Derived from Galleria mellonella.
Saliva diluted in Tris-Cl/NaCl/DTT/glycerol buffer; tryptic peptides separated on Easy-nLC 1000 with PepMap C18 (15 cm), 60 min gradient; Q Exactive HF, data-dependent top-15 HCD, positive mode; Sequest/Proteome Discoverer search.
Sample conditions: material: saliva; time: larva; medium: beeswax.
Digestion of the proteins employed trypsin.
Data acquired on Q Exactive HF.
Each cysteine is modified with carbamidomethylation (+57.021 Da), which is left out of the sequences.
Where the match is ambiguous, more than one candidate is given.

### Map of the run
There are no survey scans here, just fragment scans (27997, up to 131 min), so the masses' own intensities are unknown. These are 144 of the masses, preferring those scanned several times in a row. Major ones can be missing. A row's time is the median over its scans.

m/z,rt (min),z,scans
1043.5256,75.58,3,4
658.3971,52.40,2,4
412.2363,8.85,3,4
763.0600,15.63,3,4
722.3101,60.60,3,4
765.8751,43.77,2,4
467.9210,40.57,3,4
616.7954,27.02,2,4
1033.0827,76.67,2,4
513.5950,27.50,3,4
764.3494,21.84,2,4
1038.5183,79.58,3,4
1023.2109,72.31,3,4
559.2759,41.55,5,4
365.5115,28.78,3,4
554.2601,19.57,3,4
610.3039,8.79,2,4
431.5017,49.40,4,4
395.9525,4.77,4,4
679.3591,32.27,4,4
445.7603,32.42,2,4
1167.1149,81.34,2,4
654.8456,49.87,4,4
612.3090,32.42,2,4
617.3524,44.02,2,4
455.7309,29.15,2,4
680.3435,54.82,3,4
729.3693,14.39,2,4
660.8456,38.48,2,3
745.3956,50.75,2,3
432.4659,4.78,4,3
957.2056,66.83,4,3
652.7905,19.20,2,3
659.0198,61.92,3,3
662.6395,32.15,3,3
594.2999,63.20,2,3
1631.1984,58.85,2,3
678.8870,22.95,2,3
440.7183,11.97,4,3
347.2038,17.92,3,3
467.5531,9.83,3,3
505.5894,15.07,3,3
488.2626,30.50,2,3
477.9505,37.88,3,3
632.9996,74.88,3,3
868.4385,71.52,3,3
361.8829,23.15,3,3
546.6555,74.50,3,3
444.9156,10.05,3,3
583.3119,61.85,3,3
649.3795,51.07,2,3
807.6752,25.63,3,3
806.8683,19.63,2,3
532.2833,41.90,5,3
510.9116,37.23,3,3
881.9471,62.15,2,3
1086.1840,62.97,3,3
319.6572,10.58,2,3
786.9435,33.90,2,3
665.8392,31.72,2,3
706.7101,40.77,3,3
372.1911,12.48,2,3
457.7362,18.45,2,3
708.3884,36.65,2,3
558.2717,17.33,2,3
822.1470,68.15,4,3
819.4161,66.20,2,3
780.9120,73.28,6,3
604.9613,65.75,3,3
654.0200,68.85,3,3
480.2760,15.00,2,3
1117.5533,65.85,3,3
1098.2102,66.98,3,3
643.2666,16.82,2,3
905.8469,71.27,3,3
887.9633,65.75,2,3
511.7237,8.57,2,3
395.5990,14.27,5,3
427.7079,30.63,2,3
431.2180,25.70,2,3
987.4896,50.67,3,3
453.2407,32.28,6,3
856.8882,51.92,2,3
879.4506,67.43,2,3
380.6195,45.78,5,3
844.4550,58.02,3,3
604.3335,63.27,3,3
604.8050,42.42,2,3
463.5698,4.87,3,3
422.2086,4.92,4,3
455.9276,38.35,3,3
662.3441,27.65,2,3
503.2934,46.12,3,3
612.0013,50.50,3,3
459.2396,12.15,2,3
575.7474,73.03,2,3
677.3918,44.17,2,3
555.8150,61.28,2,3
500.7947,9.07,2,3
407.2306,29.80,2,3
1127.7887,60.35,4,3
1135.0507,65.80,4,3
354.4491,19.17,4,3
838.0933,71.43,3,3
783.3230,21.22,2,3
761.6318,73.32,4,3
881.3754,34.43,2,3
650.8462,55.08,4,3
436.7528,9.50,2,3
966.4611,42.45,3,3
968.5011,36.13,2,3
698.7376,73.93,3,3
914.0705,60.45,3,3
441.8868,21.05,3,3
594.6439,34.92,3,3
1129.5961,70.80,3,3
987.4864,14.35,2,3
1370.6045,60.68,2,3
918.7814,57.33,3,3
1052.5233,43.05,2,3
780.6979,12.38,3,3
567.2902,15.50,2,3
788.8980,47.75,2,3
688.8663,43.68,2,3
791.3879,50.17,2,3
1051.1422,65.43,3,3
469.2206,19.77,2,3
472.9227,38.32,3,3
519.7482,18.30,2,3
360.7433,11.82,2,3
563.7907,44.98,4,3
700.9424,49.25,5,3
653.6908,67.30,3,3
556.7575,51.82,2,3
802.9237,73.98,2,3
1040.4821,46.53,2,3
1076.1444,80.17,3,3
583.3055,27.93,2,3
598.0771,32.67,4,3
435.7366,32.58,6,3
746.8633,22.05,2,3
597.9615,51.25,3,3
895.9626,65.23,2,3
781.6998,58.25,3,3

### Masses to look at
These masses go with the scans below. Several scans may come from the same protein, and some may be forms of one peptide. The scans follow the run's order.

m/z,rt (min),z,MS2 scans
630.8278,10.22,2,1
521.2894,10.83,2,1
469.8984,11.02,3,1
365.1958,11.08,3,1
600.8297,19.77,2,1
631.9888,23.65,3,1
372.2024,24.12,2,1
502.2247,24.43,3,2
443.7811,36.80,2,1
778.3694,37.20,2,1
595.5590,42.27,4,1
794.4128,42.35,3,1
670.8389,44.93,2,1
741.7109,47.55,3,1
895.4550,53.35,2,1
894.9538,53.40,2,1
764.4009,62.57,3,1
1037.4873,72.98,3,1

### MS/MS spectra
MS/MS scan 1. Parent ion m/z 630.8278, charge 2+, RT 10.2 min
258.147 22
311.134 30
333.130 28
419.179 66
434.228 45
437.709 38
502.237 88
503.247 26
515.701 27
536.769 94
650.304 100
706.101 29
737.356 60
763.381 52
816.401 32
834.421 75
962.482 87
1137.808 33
Ions assigned: 434.228 -> y4, 650.304 -> y6, 763.381 -> y7, 834.421 -> y8, 962.482 -> y10, 258.147 -> y2-H2O, 816.401 -> y8-H2O, 536.769 -> y11-H2O++
Suggested sequence: AVQGAAITDGTEK, fairly confident, 90%
Protein: Nucleosome assembly protein 1-like 1 isoform X1 (LOC113512132, A0A6J1WLA3)

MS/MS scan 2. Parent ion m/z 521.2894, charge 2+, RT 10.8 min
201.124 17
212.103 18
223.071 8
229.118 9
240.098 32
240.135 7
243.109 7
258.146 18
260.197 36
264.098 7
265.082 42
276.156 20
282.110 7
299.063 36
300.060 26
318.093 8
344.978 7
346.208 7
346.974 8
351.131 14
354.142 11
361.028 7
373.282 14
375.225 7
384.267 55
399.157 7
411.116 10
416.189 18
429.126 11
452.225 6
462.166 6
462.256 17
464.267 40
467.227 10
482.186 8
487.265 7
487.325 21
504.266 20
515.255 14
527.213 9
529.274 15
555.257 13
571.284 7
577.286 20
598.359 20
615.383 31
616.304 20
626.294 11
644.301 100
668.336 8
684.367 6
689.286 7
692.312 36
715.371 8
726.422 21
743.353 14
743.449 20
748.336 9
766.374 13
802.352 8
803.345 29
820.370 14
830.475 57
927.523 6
Ions assigned: 260.197 -> y2, 373.282 -> y3, 487.325 -> y4, 615.383 -> y5, 743.449 -> y6, 830.475 -> y7, 927.523 -> y8, 464.267 -> y8++, 212.103 -> b2, 555.257 -> b5, 598.359 -> y5-NH3, 726.422 -> y6-NH3, 282.110 -> b3-NH3, 668.336 -> internal-PSQQNL
Suggested sequence: NPSQQNLLK, confident, 99%
Protein: Sulfhydryl oxidase (LOC113521597, A0ABM3MMB4)

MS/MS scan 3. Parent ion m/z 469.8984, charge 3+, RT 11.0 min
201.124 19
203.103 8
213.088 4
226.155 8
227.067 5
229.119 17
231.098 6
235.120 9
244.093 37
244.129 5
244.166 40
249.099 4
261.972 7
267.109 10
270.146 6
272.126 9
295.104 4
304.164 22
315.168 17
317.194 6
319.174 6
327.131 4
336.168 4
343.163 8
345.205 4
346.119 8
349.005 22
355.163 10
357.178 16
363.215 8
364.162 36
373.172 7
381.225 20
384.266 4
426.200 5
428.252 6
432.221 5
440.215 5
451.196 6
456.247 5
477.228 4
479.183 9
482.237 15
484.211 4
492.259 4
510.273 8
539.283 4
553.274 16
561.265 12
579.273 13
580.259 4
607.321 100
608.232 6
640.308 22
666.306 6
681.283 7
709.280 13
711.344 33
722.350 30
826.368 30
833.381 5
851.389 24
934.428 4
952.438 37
Ions assigned: 244.166 -> y2, 381.225 -> y3, 510.273 -> y4, 607.321 -> y5, 304.164 -> y5++, 722.350 -> y6, 851.389 -> y7, 426.200 -> y7++, 952.438 -> y8, 357.178 -> b4, 456.247 -> b5, 226.155 -> y2-H2O, 363.215 -> y3-H2O, 492.259 -> y4-H2O, 833.381 -> y7-H2O, 934.428 -> y8-H2O, 539.283 -> b6-H2O, 428.252 -> a5, 244.093 -> internal-AGD, 272.126 -> internal-GDV, 343.163 -> internal-AGDV, 364.162 -> internal-PEH, 373.172 -> internal-GDVT
Suggested sequence: LAGDVTEDPEHPK, confident, 99%
Protein: Sulfhydryl oxidase (LOC113521597, A0ABM3MMB4)
Likely also present: LDASAYGSR [z=2] - 229.119 -> b2, 319.174 -> y3, 482.237 -> y4, 553.274 -> y5, 640.308 -> y6, 711.344 -> y7, 826.368 -> y8

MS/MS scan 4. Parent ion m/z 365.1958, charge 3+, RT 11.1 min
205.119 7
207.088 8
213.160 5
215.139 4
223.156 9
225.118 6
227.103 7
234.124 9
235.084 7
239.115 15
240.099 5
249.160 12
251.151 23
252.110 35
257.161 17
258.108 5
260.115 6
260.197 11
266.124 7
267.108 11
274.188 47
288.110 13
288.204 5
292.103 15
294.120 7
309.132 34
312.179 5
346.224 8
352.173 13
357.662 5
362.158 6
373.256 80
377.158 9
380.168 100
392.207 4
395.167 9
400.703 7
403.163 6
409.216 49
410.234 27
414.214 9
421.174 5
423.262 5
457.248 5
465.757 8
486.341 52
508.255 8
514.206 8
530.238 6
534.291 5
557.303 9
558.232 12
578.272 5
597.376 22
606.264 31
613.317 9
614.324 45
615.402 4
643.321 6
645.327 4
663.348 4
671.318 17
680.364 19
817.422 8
Ions assigned: 260.197 -> y2, 423.262 -> y3, 680.364 -> y5, 817.422 -> y6, 409.216 -> y6++, 465.757 -> y7++, 414.214 -> b3, 671.318 -> b5, 534.291 -> y4-NH3, 400.703 -> y6-NH3++, 457.248 -> y7-NH3++, 249.160 -> a2, 643.321 -> a5
Suggested sequence: YIHEQYIK, confident, 99%
Protein: Sulfhydryl oxidase (LOC113521597, A0ABM3MMB4)

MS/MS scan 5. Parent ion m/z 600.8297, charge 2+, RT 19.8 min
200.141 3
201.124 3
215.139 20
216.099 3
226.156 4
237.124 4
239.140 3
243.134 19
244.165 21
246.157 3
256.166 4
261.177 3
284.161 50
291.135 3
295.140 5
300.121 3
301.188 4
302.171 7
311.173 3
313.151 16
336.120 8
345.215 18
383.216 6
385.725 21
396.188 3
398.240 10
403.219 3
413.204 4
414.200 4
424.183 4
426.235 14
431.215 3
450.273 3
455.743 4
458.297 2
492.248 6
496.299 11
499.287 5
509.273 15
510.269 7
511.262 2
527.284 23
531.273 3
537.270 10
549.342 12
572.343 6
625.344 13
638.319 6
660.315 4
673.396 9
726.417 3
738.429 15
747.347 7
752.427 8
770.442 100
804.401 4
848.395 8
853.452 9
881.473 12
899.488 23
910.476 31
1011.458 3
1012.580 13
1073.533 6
Ions assigned: 244.165 -> y2, 345.215 -> y3, 458.297 -> y4, 572.343 -> y5, 673.396 -> y6, 770.442 -> y7, 385.725 -> y7++, 899.488 -> y8, 1012.580 -> y9, 302.171 -> b3, 431.215 -> b4, 226.156 -> y2-H2O, 752.427 -> y7-H2O, 881.473 -> y8-H2O, 284.161 -> b3-H2O, 413.204 -> b4-H2O, 403.219 -> a4, 215.139 -> internal-TL, 216.099 -> internal-TN, 243.134 -> internal-LE, 295.140 -> internal-PTN-H2O, 313.151 -> internal-PTN, 426.235 -> internal-PTNI, 527.284 -> internal-PTNIT
Suggested sequence: STLEPTNITPK, confident, 99%
Protein: Sulfhydryl oxidase (LOC113521597, A0ABM3MMB4)

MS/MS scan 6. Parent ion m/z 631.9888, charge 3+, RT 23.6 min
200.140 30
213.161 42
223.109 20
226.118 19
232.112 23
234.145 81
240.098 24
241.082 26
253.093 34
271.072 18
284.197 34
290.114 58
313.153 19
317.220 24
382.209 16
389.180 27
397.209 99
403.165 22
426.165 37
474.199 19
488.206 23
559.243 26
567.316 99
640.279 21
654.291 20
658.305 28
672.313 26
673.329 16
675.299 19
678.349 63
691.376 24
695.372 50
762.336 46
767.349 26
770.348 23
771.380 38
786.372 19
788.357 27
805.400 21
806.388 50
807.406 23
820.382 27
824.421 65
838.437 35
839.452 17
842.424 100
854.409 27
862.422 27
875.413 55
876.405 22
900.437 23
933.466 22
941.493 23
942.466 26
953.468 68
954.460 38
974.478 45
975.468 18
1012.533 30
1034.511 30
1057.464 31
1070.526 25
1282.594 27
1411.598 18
Ions assigned: 234.145 -> y2, 397.209 -> y3, 567.316 -> y5, 695.372 -> y6, 824.421 -> y7, 953.468 -> y8, 1282.594 -> y11, 862.422 -> y15++, 284.197 -> b3, 842.424 -> b8, 941.493 -> b9, 1070.526 -> b10, 678.349 -> y6-NH3, 1034.511 -> y9-H2O
Suggested sequence: AVIAKEDDVEEQGLYSK, confident, 99%
Protein: Sulfhydryl oxidase (LOC113521597, A0ABM3MMB4)

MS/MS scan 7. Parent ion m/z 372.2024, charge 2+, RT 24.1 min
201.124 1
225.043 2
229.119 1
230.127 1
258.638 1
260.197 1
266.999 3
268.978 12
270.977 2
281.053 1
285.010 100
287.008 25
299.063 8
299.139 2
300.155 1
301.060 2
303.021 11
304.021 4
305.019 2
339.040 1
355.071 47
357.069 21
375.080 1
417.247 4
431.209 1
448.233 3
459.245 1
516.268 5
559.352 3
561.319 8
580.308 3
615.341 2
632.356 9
Ions assigned: -
Suggested sequence: no reliable match

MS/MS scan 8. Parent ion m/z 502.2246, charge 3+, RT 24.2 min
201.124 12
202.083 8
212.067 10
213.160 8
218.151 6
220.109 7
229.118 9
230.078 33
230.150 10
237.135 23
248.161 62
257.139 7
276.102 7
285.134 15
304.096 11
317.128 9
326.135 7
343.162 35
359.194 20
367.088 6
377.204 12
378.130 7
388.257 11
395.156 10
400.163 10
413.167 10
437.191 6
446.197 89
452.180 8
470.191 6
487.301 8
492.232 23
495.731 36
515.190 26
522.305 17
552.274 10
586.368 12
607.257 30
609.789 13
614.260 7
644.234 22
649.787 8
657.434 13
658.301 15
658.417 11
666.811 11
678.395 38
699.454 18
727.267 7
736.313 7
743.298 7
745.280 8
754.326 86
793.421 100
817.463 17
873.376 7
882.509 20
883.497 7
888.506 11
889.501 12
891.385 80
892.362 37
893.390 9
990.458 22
Ions assigned: -
Suggested sequence: none found

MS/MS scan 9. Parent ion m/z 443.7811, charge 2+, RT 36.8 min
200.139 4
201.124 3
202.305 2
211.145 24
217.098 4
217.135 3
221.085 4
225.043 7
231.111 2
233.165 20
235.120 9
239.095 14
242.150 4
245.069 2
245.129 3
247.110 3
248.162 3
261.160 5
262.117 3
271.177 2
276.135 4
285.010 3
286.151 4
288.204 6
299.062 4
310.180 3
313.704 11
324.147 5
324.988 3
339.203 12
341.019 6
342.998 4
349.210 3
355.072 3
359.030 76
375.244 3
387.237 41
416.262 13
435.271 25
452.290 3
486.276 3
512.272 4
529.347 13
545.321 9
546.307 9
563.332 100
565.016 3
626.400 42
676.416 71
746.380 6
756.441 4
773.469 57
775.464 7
Ions assigned: 288.204 -> y2, 435.271 -> y3, 563.332 -> y4, 676.416 -> y5, 773.469 -> y6, 387.237 -> y6++, 211.145 -> b2, 452.290 -> b4, 271.177 -> y2-NH3, 545.321 -> y4-H2O, 546.307 -> y4-NH3, 756.441 -> y6-NH3, 233.165 -> internal-FL-CO, 242.150 -> internal-IQ, 261.160 -> internal-FL, 276.135 -> internal-QF, 339.203 -> internal-PIQ, 486.276 -> internal-PIQF
Suggested sequence: IPIQFLR, confident, 99%
Protein: Collagen alpha-5(IV) chain (LOC113517042, A0A6J1WQF3)

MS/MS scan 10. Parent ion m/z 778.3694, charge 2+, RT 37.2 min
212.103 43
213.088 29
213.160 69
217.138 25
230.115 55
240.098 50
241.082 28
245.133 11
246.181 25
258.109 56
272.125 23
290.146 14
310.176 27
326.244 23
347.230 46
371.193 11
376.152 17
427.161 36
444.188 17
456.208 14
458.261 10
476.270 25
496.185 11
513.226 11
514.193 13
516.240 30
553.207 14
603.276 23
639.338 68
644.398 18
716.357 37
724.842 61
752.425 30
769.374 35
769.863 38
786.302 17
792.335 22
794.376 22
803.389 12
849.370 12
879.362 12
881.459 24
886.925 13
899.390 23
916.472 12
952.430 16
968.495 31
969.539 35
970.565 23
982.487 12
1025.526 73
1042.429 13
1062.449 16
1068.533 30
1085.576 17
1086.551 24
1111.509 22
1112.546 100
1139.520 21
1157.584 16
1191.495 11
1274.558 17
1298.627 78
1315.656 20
Ions assigned: 246.181 -> y2, 347.230 -> y3, 476.270 -> y4, 639.338 -> y5, 752.425 -> y6, 881.459 -> y7, 968.495 -> y8, 1025.526 -> y9, 1112.546 -> y10, 1298.627 -> y11, 258.109 -> b2, 444.188 -> b3, 458.261 -> y4-H2O, 240.098 -> b2-H2O, 241.082 -> b2-NH3, 427.161 -> b3-NH3, 514.193 -> b4-NH3, 786.302 -> b7-H2O, 899.390 -> b8-H2O, 1062.449 -> b9-H2O, 1191.495 -> b10-H2O, 230.115 -> a2, 769.863 -> p-NH3++
Suggested sequence: QEWSGSEIYETVK, confident, 99%
Protein: Sulfhydryl oxidase (LOC113521597, A0ABM3MMB4)

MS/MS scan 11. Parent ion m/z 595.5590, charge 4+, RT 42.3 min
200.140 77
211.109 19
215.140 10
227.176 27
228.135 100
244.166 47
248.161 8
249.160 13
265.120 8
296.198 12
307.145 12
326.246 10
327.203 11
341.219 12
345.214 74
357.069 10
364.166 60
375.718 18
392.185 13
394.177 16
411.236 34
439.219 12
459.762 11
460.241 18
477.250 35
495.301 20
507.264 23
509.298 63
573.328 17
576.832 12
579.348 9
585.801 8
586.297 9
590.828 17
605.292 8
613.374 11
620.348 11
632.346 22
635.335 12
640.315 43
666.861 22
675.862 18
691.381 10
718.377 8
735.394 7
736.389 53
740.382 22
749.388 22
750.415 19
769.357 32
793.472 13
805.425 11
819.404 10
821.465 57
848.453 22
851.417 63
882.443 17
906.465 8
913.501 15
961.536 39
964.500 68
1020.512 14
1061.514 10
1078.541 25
Ions assigned: 307.145 -> y2, 364.166 -> y3, 477.250 -> y4, 640.315 -> y5, 769.357 -> y6, 882.443 -> y7, 613.374 -> b5, 375.718 -> b6++, 821.465 -> b7, 411.236 -> b7++, 459.762 -> b8++, 509.298 -> b9++, 590.828 -> b10++, 749.388 -> b13++, 632.346 -> b11-H2O++, 675.862 -> b12-H2O++, 740.382 -> b13-H2O++, 793.472 -> a7
Suggested sequence: RLEITHAPVYTSELEYIGCK, confident, 99%
Protein: Sulfhydryl oxidase (LOC113521597, A0ABM3MMB4)

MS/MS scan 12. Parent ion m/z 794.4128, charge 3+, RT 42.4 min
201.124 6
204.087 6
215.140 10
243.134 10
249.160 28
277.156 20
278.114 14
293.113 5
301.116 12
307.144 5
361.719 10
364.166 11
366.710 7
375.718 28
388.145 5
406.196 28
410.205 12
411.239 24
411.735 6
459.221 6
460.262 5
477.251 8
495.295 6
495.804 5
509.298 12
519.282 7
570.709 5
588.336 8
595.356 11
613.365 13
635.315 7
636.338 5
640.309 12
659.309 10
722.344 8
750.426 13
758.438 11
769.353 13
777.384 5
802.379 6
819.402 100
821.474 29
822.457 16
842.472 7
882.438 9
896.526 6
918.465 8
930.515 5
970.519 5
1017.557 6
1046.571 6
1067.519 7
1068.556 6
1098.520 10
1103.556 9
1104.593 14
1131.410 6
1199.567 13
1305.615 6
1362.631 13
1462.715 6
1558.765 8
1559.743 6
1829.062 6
Ions assigned: 307.144 -> y2, 364.166 -> y3, 477.251 -> y4, 640.309 -> y5, 769.353 -> y6, 882.438 -> y7, 1098.520 -> y9, 1199.567 -> y10, 1362.631 -> y11, 1558.765 -> y13, 613.365 -> b5, 750.426 -> b6, 375.718 -> b6++, 821.474 -> b7, 411.239 -> b7++, 509.298 -> b9++, 722.344 -> y12-H2O++, 1103.556 -> y19-NH3++, 495.295 -> b4-NH3, 595.356 -> b5-H2O, 366.710 -> b6-H2O++, 406.196 -> internal-LEY, 519.282 -> internal-LEYI
Suggested sequence: RLEITHAPVYTSELEYIGCK via the M+2 peak, confident, 99%
Protein: Sulfhydryl oxidase (LOC113521597, A0ABM3MMB4)

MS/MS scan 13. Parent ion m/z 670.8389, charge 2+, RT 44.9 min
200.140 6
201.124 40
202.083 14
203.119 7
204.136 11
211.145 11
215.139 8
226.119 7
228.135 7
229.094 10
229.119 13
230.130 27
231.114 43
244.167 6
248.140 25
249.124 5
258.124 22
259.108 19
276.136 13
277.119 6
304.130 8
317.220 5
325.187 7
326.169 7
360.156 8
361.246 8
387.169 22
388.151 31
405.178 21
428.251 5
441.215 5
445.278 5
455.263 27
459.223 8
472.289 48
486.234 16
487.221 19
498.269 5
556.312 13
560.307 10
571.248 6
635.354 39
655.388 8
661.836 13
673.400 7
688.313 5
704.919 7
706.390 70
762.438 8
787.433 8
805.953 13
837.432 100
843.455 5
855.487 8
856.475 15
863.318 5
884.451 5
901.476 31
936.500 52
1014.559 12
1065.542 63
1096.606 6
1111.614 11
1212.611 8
Ions assigned: 472.289 -> y4, 635.354 -> y5, 706.390 -> y6, 837.432 -> y7, 936.500 -> y8, 1065.542 -> y9, 1212.611 -> y10, 276.136 -> b2, 405.178 -> b3, 455.263 -> y4-NH3, 258.124 -> b2-H2O, 259.108 -> b2-NH3, 387.169 -> b3-H2O, 388.151 -> b3-NH3, 486.234 -> b4-H2O, 487.221 -> b4-NH3, 688.313 -> b6-H2O, 248.140 -> a2, 661.836 -> p-H2O++, 201.124 -> internal-SL, 229.119 -> internal-EV, 249.124 -> internal-FE-CO, 277.119 -> internal-FE
Suggested sequence: QFEVMAYPSLR, confident, 99%
Protein: Sulfhydryl oxidase (LOC113521597, A0ABM3MMB4)

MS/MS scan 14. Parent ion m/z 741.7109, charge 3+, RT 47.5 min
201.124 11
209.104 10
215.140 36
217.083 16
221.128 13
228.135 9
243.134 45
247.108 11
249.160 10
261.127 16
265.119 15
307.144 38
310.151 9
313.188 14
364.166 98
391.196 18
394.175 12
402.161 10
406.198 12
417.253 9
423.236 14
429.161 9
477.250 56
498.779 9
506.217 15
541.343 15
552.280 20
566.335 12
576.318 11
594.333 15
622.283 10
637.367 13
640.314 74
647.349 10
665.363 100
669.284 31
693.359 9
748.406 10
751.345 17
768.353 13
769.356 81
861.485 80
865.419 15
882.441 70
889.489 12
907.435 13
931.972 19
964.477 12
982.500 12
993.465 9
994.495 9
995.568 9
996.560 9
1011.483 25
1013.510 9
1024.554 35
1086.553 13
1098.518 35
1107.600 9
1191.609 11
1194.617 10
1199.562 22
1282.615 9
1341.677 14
Against scan 11, this peptide measures about 156.10 Da lighter. The peaks in common include that scan's y2, y3, y4, y5, y6 and y7. Moved by the same mass: scan 11's b7 to 665.363 (b6 here).
Ions assigned: 307.144 -> y2, 364.166 -> y3, 477.250 -> y4, 640.314 -> y5, 769.356 -> y6, 882.441 -> y7, 1011.483 -> y8, 1098.518 -> y9, 1199.562 -> y10, 243.134 -> b2, 665.363 -> b6, 861.485 -> b8, 1024.554 -> b9, 1341.677 -> b12, 751.345 -> y6-H2O, 865.419 -> y7-NH3, 993.465 -> y8-H2O, 576.318 -> b5-H2O, 647.349 -> b6-H2O, 1194.617 -> b11-H2O, 215.140 -> a2, 637.367 -> a6, 996.560 -> a9, 209.104 -> internal-HA, 217.083 -> internal-SE, 247.108 -> internal-YT-H2O, 265.119 -> internal-YT, 310.151 -> internal-THA, 406.198 -> internal-LEY, 423.236 -> internal-ITHA
Suggested sequence: LEITHAPVYTSELEYIGCK, confident, 99%
Protein: Sulfhydryl oxidase (LOC113521597, A0ABM3MMB4)

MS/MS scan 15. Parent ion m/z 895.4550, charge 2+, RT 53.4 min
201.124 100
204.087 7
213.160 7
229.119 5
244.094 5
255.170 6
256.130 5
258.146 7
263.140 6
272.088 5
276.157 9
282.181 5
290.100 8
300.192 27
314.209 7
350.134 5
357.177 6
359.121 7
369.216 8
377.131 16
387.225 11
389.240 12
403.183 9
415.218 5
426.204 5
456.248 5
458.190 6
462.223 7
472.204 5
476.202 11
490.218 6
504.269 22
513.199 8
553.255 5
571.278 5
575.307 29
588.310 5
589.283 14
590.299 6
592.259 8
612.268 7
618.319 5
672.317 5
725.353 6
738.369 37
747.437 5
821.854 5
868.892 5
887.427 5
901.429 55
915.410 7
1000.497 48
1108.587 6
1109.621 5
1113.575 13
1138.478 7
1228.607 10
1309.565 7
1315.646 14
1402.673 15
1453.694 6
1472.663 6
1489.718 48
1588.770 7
Ions assigned: 276.157 -> y2, 389.240 -> y3, 504.269 -> y4, 575.307 -> y5, 738.369 -> y6, 901.429 -> y7, 1000.497 -> y8, 1113.575 -> y9, 1228.607 -> y10, 1315.646 -> y11, 1402.673 -> y12, 1489.718 -> y13, 1588.770 -> y14, 201.124 -> b2, 300.192 -> b3, 387.225 -> b4, 258.146 -> y2-H2O, 1472.663 -> y13-NH3, 282.181 -> b3-H2O, 369.216 -> b4-H2O, 456.248 -> b5-H2O, 213.160 -> internal-LV, 229.119 -> internal-DI, 263.140 -> internal-VY, 272.088 -> internal-SSD-H2O, 290.100 -> internal-SSD, 350.134 -> internal-YAD, 377.131 -> internal-SSSD, 403.183 -> internal-SSDI, 415.218 -> internal-SDIV, 426.204 -> internal-VYY, 513.199 -> internal-YYAD
Suggested sequence: SLVSSSDIVYYADLEK via the M+1 peak, confident, 99%
Protein: Sulfhydryl oxidase (LOC113521597, A0ABM3MMB4)

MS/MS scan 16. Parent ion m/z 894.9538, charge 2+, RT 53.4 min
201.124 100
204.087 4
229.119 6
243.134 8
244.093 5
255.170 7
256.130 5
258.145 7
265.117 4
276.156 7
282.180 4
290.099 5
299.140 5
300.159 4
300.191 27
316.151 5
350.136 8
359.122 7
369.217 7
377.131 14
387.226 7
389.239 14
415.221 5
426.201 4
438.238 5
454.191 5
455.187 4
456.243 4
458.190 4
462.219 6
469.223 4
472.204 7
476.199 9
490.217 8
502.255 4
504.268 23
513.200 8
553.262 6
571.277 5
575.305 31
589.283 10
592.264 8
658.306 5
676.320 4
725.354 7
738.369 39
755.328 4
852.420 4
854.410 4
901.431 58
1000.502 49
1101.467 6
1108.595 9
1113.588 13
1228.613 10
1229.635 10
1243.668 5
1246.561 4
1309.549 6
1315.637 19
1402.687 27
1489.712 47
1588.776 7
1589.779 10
Ions assigned: 276.156 -> y2, 389.239 -> y3, 504.268 -> y4, 575.305 -> y5, 738.369 -> y6, 901.431 -> y7, 1000.502 -> y8, 1113.588 -> y9, 1228.613 -> y10, 1315.637 -> y11, 1402.687 -> y12, 1489.712 -> y13, 1588.776 -> y14, 201.124 -> b2, 300.191 -> b3, 387.226 -> b4, 676.320 -> b7, 258.145 -> y2-H2O, 282.180 -> b3-H2O, 369.217 -> b4-H2O, 456.243 -> b5-H2O, 658.306 -> b7-H2O, 229.119 -> internal-DI, 243.134 -> internal-LE, 290.099 -> internal-SSD, 300.159 -> internal-ADL, 316.151 -> internal-SDI, 350.136 -> internal-YAD, 377.131 -> internal-SSSD, 415.221 -> internal-SDIV, 426.201 -> internal-VYY, 513.200 -> internal-YYAD, 1589.779 -> y14 iso1
Suggested sequence: SLVSSSDIVYYADLEK, confident, 99%
Protein: Sulfhydryl oxidase (LOC113521597, A0ABM3MMB4)

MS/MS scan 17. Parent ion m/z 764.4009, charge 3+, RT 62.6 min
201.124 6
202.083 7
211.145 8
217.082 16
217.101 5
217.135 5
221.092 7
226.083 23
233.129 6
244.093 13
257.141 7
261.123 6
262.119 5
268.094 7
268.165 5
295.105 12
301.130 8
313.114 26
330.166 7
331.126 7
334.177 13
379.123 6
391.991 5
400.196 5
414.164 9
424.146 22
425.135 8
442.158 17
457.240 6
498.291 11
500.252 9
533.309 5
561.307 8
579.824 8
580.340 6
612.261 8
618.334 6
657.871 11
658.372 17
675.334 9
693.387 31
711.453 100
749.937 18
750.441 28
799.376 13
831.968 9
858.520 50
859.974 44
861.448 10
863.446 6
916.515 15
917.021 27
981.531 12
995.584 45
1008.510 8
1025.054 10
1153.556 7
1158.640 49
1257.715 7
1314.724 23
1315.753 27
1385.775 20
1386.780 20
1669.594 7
Ions assigned: 711.453 -> y7, 858.520 -> y8, 995.584 -> y9, 498.291 -> y9++, 1158.640 -> y10, 579.824 -> y10++, 1257.715 -> y11, 1314.724 -> y12, 657.871 -> y12++, 1385.775 -> y13, 693.387 -> y13++, 749.937 -> y14++, 859.974 -> y16++, 916.515 -> y17++, 244.093 -> b2, 331.126 -> b3, 226.083 -> b2-H2O, 313.114 -> b3-H2O, 442.158 -> b4-H2O, 612.261 -> b6-H2O, 202.083 -> internal-NS, 217.082 -> internal-SE, 221.092 -> internal-GY, 268.165 -> internal-PGL, 301.130 -> internal-YH, 330.166 -> internal-SEL, 334.177 -> internal-LGY, 400.196 -> internal-VYH, 658.372 -> y12++ iso1, 750.441 -> y14++ iso1, 917.021 -> y17++ iso1, 1386.780 -> y13 iso1
Suggested sequence: ENSELGYIAGVYHFPGLVAVR, confident, 99%
Protein: Sulfhydryl oxidase (LOC113521597, A0ABM3MMB4)

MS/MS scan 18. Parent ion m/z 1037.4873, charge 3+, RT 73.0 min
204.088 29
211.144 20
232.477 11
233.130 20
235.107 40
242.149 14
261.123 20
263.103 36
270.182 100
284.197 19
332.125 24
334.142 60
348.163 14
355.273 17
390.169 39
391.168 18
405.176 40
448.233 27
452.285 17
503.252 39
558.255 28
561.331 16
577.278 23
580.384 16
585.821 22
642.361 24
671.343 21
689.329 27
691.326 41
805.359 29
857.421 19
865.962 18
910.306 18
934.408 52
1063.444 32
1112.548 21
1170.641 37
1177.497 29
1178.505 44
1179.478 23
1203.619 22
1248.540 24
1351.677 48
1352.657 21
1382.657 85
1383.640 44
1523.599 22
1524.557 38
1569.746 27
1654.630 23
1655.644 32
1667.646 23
Ions assigned: 448.233 -> y3, 577.278 -> y4, 691.326 -> y5, 805.359 -> y6, 934.408 -> y7, 1063.444 -> y8, 1177.497 -> y9, 1248.540 -> y10, 1523.599 -> y12, 1654.630 -> y13, 263.103 -> b2, 334.142 -> b3, 405.176 -> b4, 1170.641 -> b10, 585.821 -> b10++, 642.361 -> b11++, 235.107 -> a2, 284.197 -> internal-LAV, 452.285 -> internal-PIIQ, 1178.505 -> y9 iso1, 1655.644 -> y13 iso1
Suggested sequence: DFAAWKPIIQLAVMDCANEENNEICR via the M+3 peak, confident, 99%
Protein: Sulfhydryl oxidase (LOC113521597, A0ABM3MMB4)

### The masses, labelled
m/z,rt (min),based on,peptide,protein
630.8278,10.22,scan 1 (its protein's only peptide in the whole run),AVQGAAITDGTEK,Nucleosome assembly protein 1-like 1 isoform X1 (A0A6J1WLA3) (rests on one peptide)
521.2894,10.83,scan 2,NPSQQNLLK,Sulfhydryl oxidase (A0ABM3MMB4)
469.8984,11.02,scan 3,LAGDVTEDPEHPK,Sulfhydryl oxidase (A0ABM3MMB4)
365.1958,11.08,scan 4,YIHEQYIK,Sulfhydryl oxidase (A0ABM3MMB4)
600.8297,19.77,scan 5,STLEPTNITPK,Sulfhydryl oxidase (A0ABM3MMB4)
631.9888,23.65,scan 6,AVIAKEDDVEEQGLYSK,Sulfhydryl oxidase (A0ABM3MMB4)
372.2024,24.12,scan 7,unassigned,-
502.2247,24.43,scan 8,unassigned,-
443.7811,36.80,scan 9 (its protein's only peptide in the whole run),IPIQFLR,Collagen alpha-5(IV) chain (A0A6J1WQF3) (rests on one peptide)
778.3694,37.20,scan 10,QEWSGSEIYETVK,Sulfhydryl oxidase (A0ABM3MMB4)
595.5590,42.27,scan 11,RLEITHAPVYTSELEYIGCK,Sulfhydryl oxidase (A0ABM3MMB4)
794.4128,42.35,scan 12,RLEITHAPVYTSELEYIGCK via the M+2 peak,Sulfhydryl oxidase (A0ABM3MMB4)
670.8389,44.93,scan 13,QFEVMAYPSLR,Sulfhydryl oxidase (A0ABM3MMB4)
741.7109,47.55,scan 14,LEITHAPVYTSELEYIGCK,Sulfhydryl oxidase (A0ABM3MMB4)
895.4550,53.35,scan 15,SLVSSSDIVYYADLEK via the M+1 peak,Sulfhydryl oxidase (A0ABM3MMB4)
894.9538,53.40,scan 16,SLVSSSDIVYYADLEK,Sulfhydryl oxidase (A0ABM3MMB4)
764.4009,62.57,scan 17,ENSELGYIAGVYHFPGLVAVR,Sulfhydryl oxidase (A0ABM3MMB4)
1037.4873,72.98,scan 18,DFAAWKPIIQLAVMDCANEENNEICR via the M+3 peak,Sulfhydryl oxidase (A0ABM3MMB4)

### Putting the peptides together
- Scans 2, 3, 4, 5, 6, 10, 11, 12, 13, 14, 15, 16, 17 and 18: 12 peptides of Sulfhydryl oxidase (LOC113521597, A0ABM3MMB4). These scans cover residues 20-36, 84-128, 223-263, 296-311, 367-399 and 488-500 of its 639 residues.